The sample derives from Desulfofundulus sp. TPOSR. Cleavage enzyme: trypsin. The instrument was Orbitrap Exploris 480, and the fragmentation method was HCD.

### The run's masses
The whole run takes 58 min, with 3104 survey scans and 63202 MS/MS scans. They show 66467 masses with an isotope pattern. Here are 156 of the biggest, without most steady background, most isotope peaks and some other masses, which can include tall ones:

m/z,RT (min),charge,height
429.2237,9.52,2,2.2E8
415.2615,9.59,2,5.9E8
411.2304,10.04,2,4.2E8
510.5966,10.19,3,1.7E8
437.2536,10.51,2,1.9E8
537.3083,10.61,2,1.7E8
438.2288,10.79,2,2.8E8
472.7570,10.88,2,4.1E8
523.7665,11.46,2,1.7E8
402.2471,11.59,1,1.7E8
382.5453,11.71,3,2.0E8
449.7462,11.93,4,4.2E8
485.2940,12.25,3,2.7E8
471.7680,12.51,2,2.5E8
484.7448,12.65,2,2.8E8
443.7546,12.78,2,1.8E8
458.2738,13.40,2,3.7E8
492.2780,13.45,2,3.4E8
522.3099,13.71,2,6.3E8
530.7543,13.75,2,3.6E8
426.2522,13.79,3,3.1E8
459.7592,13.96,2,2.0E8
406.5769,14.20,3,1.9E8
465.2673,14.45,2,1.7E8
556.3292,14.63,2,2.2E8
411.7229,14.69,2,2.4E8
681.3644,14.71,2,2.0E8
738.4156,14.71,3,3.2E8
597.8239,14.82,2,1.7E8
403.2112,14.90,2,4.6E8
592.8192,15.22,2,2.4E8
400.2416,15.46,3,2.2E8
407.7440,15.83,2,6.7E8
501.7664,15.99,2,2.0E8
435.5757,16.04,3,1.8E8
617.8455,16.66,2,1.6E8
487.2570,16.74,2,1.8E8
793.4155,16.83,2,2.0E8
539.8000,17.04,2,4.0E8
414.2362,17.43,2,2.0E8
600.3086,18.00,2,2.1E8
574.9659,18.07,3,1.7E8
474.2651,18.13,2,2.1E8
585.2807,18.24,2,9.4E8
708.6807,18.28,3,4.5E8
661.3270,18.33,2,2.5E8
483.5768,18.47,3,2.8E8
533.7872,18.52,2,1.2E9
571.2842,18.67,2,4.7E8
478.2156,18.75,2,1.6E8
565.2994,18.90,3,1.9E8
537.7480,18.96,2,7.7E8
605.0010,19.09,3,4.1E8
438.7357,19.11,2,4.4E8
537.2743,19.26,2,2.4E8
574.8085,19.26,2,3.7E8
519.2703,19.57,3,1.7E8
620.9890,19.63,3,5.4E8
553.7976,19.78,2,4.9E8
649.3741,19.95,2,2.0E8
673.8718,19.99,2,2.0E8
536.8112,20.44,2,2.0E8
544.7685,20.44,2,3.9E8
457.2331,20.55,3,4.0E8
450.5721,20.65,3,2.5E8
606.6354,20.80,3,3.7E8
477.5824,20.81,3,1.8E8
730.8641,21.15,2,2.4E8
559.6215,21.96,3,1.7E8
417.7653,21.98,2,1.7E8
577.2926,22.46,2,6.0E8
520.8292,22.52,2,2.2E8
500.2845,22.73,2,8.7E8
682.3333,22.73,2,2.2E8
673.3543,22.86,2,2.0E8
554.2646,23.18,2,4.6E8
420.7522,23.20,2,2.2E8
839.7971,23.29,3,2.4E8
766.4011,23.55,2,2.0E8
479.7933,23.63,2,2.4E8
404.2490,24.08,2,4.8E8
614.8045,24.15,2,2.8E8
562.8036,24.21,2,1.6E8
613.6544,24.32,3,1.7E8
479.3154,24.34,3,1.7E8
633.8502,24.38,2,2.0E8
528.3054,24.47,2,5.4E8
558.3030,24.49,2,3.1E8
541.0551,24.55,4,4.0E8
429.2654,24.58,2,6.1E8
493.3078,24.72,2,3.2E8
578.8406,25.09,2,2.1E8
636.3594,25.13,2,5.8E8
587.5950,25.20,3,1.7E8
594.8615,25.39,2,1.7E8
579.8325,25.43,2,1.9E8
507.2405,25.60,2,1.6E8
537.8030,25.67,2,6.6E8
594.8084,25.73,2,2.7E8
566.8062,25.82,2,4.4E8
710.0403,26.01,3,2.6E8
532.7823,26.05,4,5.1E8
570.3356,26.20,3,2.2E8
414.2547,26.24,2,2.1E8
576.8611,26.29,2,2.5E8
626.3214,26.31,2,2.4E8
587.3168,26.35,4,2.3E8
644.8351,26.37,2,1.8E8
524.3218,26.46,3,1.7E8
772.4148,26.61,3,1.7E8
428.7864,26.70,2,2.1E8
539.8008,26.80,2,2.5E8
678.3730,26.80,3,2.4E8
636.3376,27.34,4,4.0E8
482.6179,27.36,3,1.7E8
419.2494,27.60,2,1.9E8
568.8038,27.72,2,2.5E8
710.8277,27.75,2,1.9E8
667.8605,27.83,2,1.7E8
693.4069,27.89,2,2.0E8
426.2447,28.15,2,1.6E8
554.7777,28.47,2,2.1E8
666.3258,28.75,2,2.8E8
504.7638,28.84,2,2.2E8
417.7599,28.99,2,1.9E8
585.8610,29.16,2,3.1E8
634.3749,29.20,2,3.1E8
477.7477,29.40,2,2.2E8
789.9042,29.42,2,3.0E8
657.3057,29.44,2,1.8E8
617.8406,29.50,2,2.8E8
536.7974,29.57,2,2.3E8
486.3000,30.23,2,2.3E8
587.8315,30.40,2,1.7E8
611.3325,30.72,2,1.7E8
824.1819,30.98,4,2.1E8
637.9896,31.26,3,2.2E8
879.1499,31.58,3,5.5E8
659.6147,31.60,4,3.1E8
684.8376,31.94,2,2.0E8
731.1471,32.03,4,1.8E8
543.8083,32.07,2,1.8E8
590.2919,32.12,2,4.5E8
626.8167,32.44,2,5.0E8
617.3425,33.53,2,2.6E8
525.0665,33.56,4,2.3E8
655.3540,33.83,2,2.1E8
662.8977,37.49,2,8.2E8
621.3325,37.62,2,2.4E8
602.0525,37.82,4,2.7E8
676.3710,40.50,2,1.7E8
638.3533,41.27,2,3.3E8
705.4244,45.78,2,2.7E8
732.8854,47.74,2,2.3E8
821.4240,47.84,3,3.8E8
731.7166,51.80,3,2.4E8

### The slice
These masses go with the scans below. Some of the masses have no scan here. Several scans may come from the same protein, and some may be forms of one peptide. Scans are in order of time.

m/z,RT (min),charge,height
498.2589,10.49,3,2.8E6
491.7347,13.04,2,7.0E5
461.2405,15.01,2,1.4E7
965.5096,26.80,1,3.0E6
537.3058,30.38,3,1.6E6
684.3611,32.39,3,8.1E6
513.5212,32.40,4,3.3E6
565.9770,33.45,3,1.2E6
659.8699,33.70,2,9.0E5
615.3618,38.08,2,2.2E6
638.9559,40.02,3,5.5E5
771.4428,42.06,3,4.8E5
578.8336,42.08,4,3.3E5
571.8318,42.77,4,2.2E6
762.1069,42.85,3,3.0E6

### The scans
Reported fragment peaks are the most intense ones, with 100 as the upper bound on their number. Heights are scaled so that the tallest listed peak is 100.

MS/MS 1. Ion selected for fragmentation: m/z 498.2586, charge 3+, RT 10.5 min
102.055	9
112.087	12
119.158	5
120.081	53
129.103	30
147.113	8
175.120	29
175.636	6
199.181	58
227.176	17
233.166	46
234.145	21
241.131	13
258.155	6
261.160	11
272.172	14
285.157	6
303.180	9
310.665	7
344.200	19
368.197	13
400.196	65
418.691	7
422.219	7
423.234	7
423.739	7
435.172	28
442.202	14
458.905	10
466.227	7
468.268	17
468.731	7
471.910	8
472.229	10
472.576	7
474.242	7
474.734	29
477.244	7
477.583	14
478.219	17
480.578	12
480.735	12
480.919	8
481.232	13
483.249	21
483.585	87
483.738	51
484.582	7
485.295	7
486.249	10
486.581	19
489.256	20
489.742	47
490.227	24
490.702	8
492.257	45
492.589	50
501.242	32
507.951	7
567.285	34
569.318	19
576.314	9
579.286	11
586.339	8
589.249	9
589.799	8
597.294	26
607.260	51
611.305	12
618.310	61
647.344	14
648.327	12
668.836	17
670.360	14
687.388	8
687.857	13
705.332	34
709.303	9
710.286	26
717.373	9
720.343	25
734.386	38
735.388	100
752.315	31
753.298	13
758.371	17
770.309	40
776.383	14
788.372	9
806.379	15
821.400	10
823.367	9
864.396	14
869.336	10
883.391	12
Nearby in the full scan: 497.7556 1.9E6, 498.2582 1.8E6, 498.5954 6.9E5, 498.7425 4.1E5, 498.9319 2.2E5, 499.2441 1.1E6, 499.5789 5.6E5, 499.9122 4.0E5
Match: TRGGEFGTTTGRPR, probable
Source protein: Adenylosuccinate synthetase (purA, A0A1M6D4E7, Desulfofundulus thermosubterraneus)
Explained peaks:
imm. E: 102.055
imm. R-NH3: 112.087
imm. F: 120.081
y1: 175.120
b2-NH3: 241.131
b2: 258.155
y2: 272.172
y5-NH3++: 285.157
y6++: 344.200
internal-RGGE: 400.196
y8++: 423.234
y8++ iso1: 423.739
y4-NH3: 468.268
y4: 485.295
p-H2O+++: 492.257
p-NH3+++: 492.589
b5: 501.242
y5-NH3: 569.318
y5: 586.339
y11++: 589.799
b12++: 611.305
y12++: 618.310
y6-NH3: 670.360
y6: 687.388
y13-NH3++: 687.857
b7: 705.332
b8-H2O: 788.372
b8: 806.379

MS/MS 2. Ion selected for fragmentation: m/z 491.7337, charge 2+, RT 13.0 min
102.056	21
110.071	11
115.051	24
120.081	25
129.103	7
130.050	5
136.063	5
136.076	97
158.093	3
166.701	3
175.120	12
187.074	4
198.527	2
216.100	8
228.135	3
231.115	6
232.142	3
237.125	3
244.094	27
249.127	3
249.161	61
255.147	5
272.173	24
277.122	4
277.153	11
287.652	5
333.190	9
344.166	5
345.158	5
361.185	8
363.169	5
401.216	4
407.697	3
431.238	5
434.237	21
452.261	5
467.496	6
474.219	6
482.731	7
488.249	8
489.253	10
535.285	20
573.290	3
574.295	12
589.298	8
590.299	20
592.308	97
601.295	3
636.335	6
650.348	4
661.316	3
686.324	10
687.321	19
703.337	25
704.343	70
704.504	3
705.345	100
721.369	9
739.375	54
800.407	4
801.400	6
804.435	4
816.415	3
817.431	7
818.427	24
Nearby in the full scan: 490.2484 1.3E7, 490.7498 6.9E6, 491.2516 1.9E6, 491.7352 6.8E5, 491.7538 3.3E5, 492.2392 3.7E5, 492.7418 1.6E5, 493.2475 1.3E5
Match: GGEFGTTTGR, confident
Source protein: Adenylosuccinate synthetase (purA, A0A1M6D4E7, Desulfofundulus thermosubterraneus)
Explained peaks:
imm. E: 102.056
b2: 115.051
imm. F: 120.081
y1-NH3: 158.093
y1: 175.120
a3: 216.100
y2: 232.142
b3: 244.094
y6-H2O++: 287.652
y3: 333.190
y7-H2O++: 361.185
y4: 434.237
p-H2O++: 482.731
y5: 535.285
y6-H2O: 574.295
y6: 592.308
y7-H2O: 721.369
y7: 739.375

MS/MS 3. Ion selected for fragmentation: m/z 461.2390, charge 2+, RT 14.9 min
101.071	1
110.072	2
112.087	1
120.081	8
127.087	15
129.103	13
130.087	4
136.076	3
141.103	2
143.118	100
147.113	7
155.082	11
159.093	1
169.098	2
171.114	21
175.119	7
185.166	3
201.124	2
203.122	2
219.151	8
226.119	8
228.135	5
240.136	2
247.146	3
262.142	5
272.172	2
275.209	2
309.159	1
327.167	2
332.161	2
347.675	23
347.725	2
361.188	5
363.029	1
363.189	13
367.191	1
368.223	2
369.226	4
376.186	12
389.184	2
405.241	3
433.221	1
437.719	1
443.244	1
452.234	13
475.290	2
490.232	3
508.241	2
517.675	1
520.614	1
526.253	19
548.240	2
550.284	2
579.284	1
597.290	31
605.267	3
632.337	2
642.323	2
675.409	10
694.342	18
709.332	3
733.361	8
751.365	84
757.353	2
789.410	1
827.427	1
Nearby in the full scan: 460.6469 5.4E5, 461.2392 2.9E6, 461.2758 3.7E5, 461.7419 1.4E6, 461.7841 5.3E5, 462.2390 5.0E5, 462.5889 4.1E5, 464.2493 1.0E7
Match: GIGPAYTDK, confident
Source protein: Adenylosuccinate synthetase (purA, A0A1M6D4E7, Desulfofundulus thermosubterraneus)
Explained peaks:
internal-GP-CO: 127.087
y1-H2O: 129.103
y1-NH3: 130.087
imm. Y: 136.076
internal-PA-CO: 141.103
a2: 143.118
y1: 147.113
internal-GP: 155.082
internal-PA: 169.098
b2: 171.114
internal-GPA: 226.119
b3: 228.135
y2: 262.142
internal-PAY: 332.161
y6++: 347.675
y3: 363.189
y7++: 376.186
internal-GPAY: 389.184
p-H2O++: 452.234
y4-H2O: 508.241
y4: 526.253
internal-PAYTD: 548.240
y5-H2O: 579.284
y5: 597.290
b7-H2O: 642.323
y6: 694.342
y7-H2O: 733.361
y7: 751.365
b8-H2O: 757.353

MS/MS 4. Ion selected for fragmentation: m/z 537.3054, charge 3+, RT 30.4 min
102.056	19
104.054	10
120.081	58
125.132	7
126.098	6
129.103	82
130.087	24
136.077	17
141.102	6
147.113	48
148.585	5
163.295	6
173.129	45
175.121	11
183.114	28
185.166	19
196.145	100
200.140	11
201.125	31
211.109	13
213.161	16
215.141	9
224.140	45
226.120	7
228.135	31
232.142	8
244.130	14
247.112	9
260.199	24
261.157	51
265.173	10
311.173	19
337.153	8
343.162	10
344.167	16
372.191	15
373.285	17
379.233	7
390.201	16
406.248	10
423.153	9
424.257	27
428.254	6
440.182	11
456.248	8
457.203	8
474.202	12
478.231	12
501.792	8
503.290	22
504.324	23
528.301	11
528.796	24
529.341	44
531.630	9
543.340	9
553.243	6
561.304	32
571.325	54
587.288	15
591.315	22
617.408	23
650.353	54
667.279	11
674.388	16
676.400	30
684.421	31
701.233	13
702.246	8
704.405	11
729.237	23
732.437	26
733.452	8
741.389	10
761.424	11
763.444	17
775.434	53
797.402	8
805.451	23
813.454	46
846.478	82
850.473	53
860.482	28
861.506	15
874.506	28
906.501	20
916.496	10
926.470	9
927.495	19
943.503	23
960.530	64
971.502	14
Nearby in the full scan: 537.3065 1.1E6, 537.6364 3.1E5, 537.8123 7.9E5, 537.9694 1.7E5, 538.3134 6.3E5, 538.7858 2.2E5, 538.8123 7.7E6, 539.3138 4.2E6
Match: YKGEILTEFPATLK, probable
Source protein: Adenylosuccinate synthetase (purA, A0A1M6D4E7, Desulfofundulus thermosubterraneus)
Explained peaks:
imm. E: 102.056
imm. F: 120.081
y1-H2O: 129.103
y1-NH3: 130.087
imm. Y: 136.077
y1: 147.113
y2: 260.199
y5++: 265.173
b4: 478.231
y9-NH3++: 501.792
y5: 529.341
p-NH3+++: 531.630
b5: 591.315
y6: 676.400
b6: 704.405
b7: 805.451
y8: 906.501
b8-H2O: 916.496

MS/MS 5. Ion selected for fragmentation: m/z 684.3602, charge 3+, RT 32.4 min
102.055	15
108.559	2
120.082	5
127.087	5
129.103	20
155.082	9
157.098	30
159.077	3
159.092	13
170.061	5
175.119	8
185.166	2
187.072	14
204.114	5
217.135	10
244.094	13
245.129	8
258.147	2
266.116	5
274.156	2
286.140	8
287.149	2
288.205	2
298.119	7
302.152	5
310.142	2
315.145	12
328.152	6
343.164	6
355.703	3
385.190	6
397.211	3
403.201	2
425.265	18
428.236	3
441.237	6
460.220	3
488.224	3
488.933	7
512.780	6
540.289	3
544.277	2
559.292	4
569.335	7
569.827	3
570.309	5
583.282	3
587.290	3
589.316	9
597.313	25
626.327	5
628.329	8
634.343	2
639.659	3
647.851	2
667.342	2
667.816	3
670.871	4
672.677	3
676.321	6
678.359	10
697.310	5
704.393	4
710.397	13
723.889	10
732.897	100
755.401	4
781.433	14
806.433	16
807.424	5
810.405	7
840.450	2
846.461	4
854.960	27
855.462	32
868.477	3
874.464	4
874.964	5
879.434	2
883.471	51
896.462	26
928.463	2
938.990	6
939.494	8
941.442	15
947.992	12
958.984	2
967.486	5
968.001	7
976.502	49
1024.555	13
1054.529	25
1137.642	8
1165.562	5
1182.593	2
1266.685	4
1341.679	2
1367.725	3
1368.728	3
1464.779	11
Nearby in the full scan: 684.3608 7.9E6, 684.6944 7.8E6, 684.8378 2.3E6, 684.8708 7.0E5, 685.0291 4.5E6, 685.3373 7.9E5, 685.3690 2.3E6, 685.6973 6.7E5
Match: VGEGPFPTELKDALGDHIR, confident
Source protein: Adenylosuccinate synthetase (purA, A0A1M6D4E7, Desulfofundulus thermosubterraneus)
Explained peaks:
imm. E: 102.055
imm. F: 120.082
internal-GP-CO: 127.087
a2: 129.103
internal-GP: 155.082
b2: 157.098
internal-GE-CO: 159.077
y1: 175.119
internal-GE: 187.072
internal-PF-CO: 217.135
internal-GEG: 244.094
internal-PF: 245.129
a3: 258.147
b3: 286.140
y2: 288.205
internal-GPF: 302.152
internal-PTE-H2O: 310.142
internal-PTE: 328.152
b4: 343.164
y6++: 355.703
y3: 425.265
internal-PTEL: 441.237
y9++: 512.780
y4: 540.289
a6: 559.292
internal-PTELK: 569.335
b6: 587.290
y16+++: 589.316
y5: 597.313
p-H2O+++: 678.359
y6: 710.397
y13-H2O++: 723.889
y13++: 732.897
y7: 781.433
y14++: 806.433
y15++: 854.960
y15++ iso1: 855.462
y16-H2O++: 874.464
y16-NH3++: 874.964
y8-NH3: 879.434
y16++: 883.471
y8: 896.462
b18++: 938.990
b18++ iso1: 939.494
y17++: 947.992
y18-H2O++: 967.486
y18-NH3++: 968.001
y18++: 976.502
y9: 1024.555
y10: 1137.642
y11: 1266.685
b13: 1341.679
y12: 1367.725
y12 iso1: 1368.728
y13: 1464.779
Another precursor seems to contribute: WQIMINGESYK/2 at m/z 684.84, with b2 315.145, y3 397.211, y7 810.405, y8 941.442, y9 1054.529, y10 1182.593

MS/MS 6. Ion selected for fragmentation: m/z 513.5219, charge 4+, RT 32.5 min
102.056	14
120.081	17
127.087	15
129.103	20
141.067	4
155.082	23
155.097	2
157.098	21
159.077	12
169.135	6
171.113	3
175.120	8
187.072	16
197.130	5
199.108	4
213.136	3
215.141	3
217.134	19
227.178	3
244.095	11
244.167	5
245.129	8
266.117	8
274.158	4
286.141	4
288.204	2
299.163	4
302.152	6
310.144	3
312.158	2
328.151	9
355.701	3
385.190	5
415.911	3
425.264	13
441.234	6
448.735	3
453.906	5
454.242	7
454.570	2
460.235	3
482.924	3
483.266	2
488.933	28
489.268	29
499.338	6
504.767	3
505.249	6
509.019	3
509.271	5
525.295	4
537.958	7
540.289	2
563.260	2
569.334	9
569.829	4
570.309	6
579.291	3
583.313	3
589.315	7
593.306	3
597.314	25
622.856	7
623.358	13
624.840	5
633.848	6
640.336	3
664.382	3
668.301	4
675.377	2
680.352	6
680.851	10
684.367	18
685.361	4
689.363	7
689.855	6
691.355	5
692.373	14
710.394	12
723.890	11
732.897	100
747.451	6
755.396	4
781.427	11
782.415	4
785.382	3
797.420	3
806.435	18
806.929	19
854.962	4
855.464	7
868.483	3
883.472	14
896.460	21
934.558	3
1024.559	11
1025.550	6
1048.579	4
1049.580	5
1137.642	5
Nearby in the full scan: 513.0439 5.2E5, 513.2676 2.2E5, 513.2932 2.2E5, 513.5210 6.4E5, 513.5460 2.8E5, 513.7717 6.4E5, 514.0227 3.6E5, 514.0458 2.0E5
Same neutral mass as scan 5, at another charge and at about the same time. The peaks in common include that scan's y8, y9, y10, y13++, y14++, y15++, y16++ and y16+++.
Match: VGEGPFPTELKDALGDHIR, confident
Source protein: Adenylosuccinate synthetase (purA, A0A1M6D4E7, Desulfofundulus thermosubterraneus)
Explained peaks:
imm. E: 102.056
imm. F: 120.081
internal-GP-CO: 127.087
a2: 129.103
internal-GP: 155.082
b2: 157.098
internal-GE-CO: 159.077
internal-LG: 171.113
y1: 175.120
internal-GE: 187.072
internal-PT: 199.108
y3++: 213.136
internal-PF-CO: 217.134
internal-GEG: 244.095
internal-PF: 245.129
b3: 286.141
y2: 288.204
y5++: 299.163
internal-GPF: 302.152
internal-PTE: 328.151
y6++: 355.701
y3: 425.264
internal-PTEL: 441.234
y8++: 448.735
y13+++: 488.933
y13+++ iso1: 489.268
p-H2O++++: 509.019
p-NH3++++: 509.271
y14+++: 537.958
y4: 540.289
internal-PTELK: 569.334
y15+++: 570.309
y16+++: 589.315
y5: 597.314
y11-H2O++: 624.840
y11++: 633.848
y12++: 684.367
internal-PFPTEL: 685.361
y6: 710.394
y13-H2O++: 723.890
y13++: 732.897
y7: 781.427
b8: 785.382
y14-H2O++: 797.420
y14++: 806.435
y14++ iso1: 806.929
y15++: 854.962
y15++ iso1: 855.464
y16++: 883.472
y8: 896.460
y9: 1024.559
y10: 1137.642

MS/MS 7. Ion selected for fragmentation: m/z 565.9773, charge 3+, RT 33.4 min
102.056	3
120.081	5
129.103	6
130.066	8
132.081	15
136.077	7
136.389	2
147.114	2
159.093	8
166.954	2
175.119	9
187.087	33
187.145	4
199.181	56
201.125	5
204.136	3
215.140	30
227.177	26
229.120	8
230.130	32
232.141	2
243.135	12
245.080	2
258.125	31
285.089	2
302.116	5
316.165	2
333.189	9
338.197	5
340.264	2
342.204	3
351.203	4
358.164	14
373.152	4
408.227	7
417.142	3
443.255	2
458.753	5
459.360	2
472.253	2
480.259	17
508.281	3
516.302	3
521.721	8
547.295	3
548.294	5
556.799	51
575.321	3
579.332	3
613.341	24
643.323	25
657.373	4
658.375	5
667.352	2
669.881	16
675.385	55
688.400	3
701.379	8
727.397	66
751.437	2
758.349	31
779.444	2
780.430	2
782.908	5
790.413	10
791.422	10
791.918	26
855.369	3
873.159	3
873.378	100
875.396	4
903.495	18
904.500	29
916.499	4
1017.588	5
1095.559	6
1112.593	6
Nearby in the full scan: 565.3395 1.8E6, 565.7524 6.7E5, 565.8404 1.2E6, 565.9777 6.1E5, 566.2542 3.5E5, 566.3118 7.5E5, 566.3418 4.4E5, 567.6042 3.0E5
Match: LEDILPTYLSYGRR, probable
Source protein: Adenylosuccinate synthetase (purA, A0A1M6D4E7, Desulfofundulus thermosubterraneus)
Explained peaks:
imm. E: 102.056
imm. Y: 136.077
y1: 175.119
a2: 215.140
b2: 243.135
internal-DIL: 342.204
b3: 358.164
y9++: 556.799
y10++: 613.341
y11++: 669.881
y12++: 727.397
y13-H2O++: 782.908
y13++: 791.918
y9-NH3: 1095.559
y9: 1112.593
Another precursor seems to contribute: IIIDPGIGFGK/2 at m/z 565.34, with y1 147.114, y2 204.136, b2 227.177, b3 340.264, y3 351.203, y4 408.227, y7 675.385, y8 790.413, y9 903.495

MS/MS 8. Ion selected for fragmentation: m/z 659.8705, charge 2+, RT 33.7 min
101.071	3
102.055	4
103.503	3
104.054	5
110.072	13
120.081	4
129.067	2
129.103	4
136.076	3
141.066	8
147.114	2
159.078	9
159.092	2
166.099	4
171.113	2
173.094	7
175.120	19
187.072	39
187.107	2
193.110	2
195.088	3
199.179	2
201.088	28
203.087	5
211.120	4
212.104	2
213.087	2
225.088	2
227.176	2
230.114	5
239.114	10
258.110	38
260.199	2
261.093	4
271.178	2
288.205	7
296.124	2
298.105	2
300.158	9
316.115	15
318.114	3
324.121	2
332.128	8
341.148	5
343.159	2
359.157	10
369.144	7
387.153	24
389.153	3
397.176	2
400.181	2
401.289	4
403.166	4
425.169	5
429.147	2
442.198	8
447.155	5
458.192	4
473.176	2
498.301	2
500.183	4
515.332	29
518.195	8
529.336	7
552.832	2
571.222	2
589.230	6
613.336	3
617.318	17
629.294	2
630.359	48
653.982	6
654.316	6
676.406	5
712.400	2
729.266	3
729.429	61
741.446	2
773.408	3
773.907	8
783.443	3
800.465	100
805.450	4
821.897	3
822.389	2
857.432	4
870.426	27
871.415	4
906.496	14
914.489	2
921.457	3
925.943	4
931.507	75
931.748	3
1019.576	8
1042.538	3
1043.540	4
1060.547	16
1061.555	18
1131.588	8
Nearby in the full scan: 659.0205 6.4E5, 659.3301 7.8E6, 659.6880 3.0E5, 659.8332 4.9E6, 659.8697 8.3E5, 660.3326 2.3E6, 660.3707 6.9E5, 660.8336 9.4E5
Relative to scan 4, this peptide measures about 291.17 Da lighter. The peaks in common include scan 4's y1, y2, y5, y6 and y8.
Match: GEILTEFPATLK, probable
Source protein: Adenylosuccinate synthetase (purA, A0A1M6D4E7, Desulfofundulus thermosubterraneus)
Explained peaks:
imm. E: 102.055
imm. F: 120.081
y1-H2O: 129.103
y1: 147.114
a2: 159.078
b2: 187.072
y2: 260.199
b3: 300.158
y5: 529.336
y6: 676.406
y7: 805.450
y8: 906.496
y9: 1019.576

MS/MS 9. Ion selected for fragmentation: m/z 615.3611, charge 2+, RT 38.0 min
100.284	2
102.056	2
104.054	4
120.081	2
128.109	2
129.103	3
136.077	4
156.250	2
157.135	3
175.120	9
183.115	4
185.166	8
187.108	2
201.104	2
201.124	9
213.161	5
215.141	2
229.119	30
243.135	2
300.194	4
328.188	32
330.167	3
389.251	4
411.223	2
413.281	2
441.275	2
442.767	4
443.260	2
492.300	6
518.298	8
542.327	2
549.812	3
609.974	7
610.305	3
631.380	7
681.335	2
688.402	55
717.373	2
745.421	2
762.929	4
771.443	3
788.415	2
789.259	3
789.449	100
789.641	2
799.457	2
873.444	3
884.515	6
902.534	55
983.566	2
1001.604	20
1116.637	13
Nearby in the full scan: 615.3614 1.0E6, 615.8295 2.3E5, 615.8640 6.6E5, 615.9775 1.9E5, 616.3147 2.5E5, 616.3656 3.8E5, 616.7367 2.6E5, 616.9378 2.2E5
Match: LDVLTGLETIR, confident
Source protein: Adenylosuccinate synthetase (purA, A0A1M6D4E7, Desulfofundulus thermosubterraneus)
Explained peaks:
imm. E: 102.056
y1: 175.120
internal-VL-CO: 185.166
a2: 201.124
internal-VL: 213.161
internal-LT: 215.141
b2: 229.119
internal-LE: 243.135
a3: 300.194
b3: 328.188
y3: 389.251
a4: 413.281
b4: 441.275
y8-H2O++: 442.767
y8-NH3++: 443.260
y9-H2O++: 492.300
y4: 518.298
y10-H2O++: 549.812
y5: 631.380
y6: 688.402
y7-H2O: 771.443
y7: 789.449
y8: 902.534
y9: 1001.604
y10: 1116.637

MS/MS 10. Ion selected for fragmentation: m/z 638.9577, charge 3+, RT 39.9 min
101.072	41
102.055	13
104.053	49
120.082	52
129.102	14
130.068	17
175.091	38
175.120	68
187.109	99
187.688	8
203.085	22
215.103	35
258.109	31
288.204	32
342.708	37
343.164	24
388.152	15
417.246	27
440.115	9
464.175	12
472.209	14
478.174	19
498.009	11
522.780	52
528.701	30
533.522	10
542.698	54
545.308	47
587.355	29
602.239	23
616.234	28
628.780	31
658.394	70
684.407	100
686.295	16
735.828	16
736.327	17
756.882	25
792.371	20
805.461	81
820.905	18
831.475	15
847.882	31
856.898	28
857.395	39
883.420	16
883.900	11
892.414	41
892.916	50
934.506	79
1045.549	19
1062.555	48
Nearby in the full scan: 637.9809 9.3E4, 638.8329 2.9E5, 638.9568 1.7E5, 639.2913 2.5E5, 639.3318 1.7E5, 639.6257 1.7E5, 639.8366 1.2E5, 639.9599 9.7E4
Match: MAELVDEEEFPGLLER + a calcium ion in place of two protons (+37.947 Da) (site open), probable
Source protein: Adenylosuccinate synthetase (purA, A0A1M6D4E7, Desulfofundulus thermosubterraneus)
Explained peaks:
imm. E: 102.055
imm. M: 104.053
imm. F: 120.082
a2: 175.091
y1: 175.120
b2: 203.085
y6++: 342.708
y3: 417.246
y5: 587.355
y10++: 628.780
y6: 684.407
y11++: 686.295
y12++: 735.828
y12++ iso1: 736.327
y13++: 792.371
y7: 831.475
y14-H2O++: 847.882
y14++: 856.898
y14++ iso1: 857.395
y15-NH3++: 883.900
y15++: 892.414
y15++ iso1: 892.916

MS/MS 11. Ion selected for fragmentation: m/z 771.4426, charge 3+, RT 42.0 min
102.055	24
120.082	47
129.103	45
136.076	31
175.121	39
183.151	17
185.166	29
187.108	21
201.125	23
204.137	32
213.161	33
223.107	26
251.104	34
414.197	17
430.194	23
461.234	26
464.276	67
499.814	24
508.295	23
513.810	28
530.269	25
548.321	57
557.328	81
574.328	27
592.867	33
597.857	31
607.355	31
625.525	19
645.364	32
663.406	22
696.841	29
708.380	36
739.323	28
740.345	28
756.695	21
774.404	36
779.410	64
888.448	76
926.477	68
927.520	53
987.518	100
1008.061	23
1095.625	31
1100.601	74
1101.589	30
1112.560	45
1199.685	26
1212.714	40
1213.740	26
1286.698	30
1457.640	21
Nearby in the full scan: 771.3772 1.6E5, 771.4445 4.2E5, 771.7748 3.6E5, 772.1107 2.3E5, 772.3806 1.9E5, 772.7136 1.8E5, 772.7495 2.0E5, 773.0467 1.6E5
Match: RLKPFVADVSVIVNEAIEQGK, confident
Source protein: Adenylosuccinate synthetase (purA, A0A1M6D4E7, Desulfofundulus thermosubterraneus)
Explained peaks:
imm. E: 102.055
imm. F: 120.082
y1-H2O: 129.103
internal-VI-CO: 185.166
y2-NH3: 187.108
y2: 204.137
internal-VI: 213.161
y4: 461.234
b8++: 464.276
b9++: 513.810
b10-H2O++: 548.321
b10++: 557.328
y5: 574.328
b11-H2O++: 597.857
y6: 645.364
b12++: 663.406
y7: 774.404
y8: 888.448
y9: 987.518
b10-H2O: 1095.625
y10: 1100.601
y11: 1199.685
b11: 1212.714
y12: 1286.698
Another precursor seems to contribute: ATEQWFASIEGFR/2 at m/z 771.38, with y1 175.121, b4 430.194, y7 779.410, y8 926.477, y9 1112.560

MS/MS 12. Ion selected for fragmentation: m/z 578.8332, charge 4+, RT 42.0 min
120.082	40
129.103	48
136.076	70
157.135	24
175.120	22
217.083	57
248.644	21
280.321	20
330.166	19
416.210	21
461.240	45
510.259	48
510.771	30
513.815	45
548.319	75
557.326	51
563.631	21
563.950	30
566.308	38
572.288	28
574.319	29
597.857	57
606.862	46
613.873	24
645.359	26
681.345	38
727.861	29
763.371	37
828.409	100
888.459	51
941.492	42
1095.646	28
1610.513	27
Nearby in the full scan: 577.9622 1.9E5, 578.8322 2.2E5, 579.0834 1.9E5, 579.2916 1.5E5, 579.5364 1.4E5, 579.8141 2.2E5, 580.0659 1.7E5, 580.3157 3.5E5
Same neutral mass as scan 11, at another charge and at about the same time. Recurring here: that scan's b9++, b10++, y4, y5, y6 and y8.
Match: RLKPFVADVSVIVNEAIEQGK, probable
Source protein: Adenylosuccinate synthetase (purA, A0A1M6D4E7, Desulfofundulus thermosubterraneus)
Explained peaks:
imm. F: 120.082
y1-H2O: 129.103
y4: 461.240
b9++: 513.815
b10-H2O++: 548.319
b10++: 557.326
y5: 574.319
b11-H2O++: 597.857
b11++: 606.862
y6: 645.359
y8: 888.459
b10-H2O: 1095.646
Another precursor seems to contribute: SEIFDFPFR/2 at m/z 579.29, with y1 175.120, b2 217.083, b3 330.166, y4 566.308, y6 828.409, y7 941.492

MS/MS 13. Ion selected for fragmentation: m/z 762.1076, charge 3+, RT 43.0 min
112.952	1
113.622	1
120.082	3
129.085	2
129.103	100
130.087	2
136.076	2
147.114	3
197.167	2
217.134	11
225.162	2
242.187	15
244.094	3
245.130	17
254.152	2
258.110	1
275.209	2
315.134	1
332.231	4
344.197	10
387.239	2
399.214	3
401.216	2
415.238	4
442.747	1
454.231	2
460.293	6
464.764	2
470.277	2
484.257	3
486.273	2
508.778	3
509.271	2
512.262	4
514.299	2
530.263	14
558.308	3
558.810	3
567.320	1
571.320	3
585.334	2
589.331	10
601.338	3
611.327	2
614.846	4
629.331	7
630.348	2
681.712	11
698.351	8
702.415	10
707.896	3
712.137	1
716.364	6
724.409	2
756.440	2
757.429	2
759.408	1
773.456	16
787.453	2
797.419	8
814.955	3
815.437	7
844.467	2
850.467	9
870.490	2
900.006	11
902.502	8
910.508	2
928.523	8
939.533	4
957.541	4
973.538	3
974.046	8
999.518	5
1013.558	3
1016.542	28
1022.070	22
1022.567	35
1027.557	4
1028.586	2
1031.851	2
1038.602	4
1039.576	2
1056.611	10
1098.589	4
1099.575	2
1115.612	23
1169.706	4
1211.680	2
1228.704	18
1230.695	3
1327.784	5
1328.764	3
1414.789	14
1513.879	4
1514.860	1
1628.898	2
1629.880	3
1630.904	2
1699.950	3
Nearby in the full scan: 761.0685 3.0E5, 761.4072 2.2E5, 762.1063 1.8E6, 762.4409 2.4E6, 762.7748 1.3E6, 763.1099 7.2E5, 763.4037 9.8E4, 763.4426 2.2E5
Match: LKPFVADVSVIVNEAIEQGKK, confident
Source protein: Adenylosuccinate synthetase (purA, A0A1M6D4E7, Desulfofundulus thermosubterraneus)
Explained peaks:
imm. F: 120.082
y1-H2O: 129.103
y1-NH3: 130.087
y1: 147.114
internal-PF-CO: 217.134
b2-NH3: 225.162
b2: 242.187
internal-NE: 244.094
internal-PF: 245.130
internal-EQ: 258.110
y2: 275.209
internal-NEA: 315.134
y3: 332.231
internal-PFV: 344.197
y7++: 387.239
internal-PFVA: 415.238
y8-H2O++: 442.747
y4: 460.293
b9-H2O++: 470.277
y9++: 508.778
internal-PFVAD: 530.263
y10++: 558.308
y10++ iso1: 558.810
y5-H2O: 571.320
y5: 589.331
y11++: 614.846
internal-PFVADV: 629.331
y19+++: 681.712
y6: 702.415
y13++: 707.896
y20+++: 724.409
b14++: 756.440
y14++: 757.429
y7: 773.456
y15++: 814.955
y16++: 850.467
y17++: 900.006
y8: 902.502
b9-H2O: 939.533
b9: 957.541
y18++: 973.538
y9-NH3: 999.518
y19-NH3++: 1013.558
y9: 1016.542
y19++: 1022.070
y19++ iso1: 1022.567
b10-H2O: 1038.602
b10-NH3: 1039.576
b10: 1056.611
y10-NH3: 1098.589
y10: 1115.612
b11: 1169.706
y11-NH3: 1211.680
y11: 1228.704
y12: 1327.784
y13: 1414.789
y14: 1513.879
y15: 1628.898
y16: 1699.950

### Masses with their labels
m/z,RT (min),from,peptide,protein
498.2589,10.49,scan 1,TRGGEFGTTTGRPR,purA
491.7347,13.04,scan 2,GGEFGTTTGR,purA
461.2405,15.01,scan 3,GIGPAYTDK,purA
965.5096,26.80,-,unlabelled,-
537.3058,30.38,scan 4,YKGEILTEFPATLK,purA
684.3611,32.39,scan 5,VGEGPFPTELKDALGDHIR,purA
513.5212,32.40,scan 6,VGEGPFPTELKDALGDHIR,purA
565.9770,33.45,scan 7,LEDILPTYLSYGRR,purA
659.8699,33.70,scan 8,GEILTEFPATLK,purA
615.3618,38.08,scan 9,LDVLTGLETIR,purA
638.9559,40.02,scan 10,"MAELVDEEEFPGLLER plus a calcium ion in place of two protons (+37.947 Da), site not determined",purA
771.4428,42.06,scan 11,RLKPFVADVSVIVNEAIEQGK,purA
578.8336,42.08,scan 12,RLKPFVADVSVIVNEAIEQGK,purA
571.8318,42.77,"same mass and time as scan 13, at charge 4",LKPFVADVSVIVNEAIEQGKK,purA
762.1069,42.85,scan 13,LKPFVADVSVIVNEAIEQGKK,purA

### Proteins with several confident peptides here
- Scans 1, 2, 3, 4, 5, 6, 7, 8, 9, 10, 11, 12 and 13: 11 peptides of Adenylosuccinate synthetase (purA, A0A1M6D4E7, Desulfofundulus thermosubterraneus). These scans cover residues 131-139, 147-162, 182-216, 272-304, 331-341 and 348-361 of its 427 residues.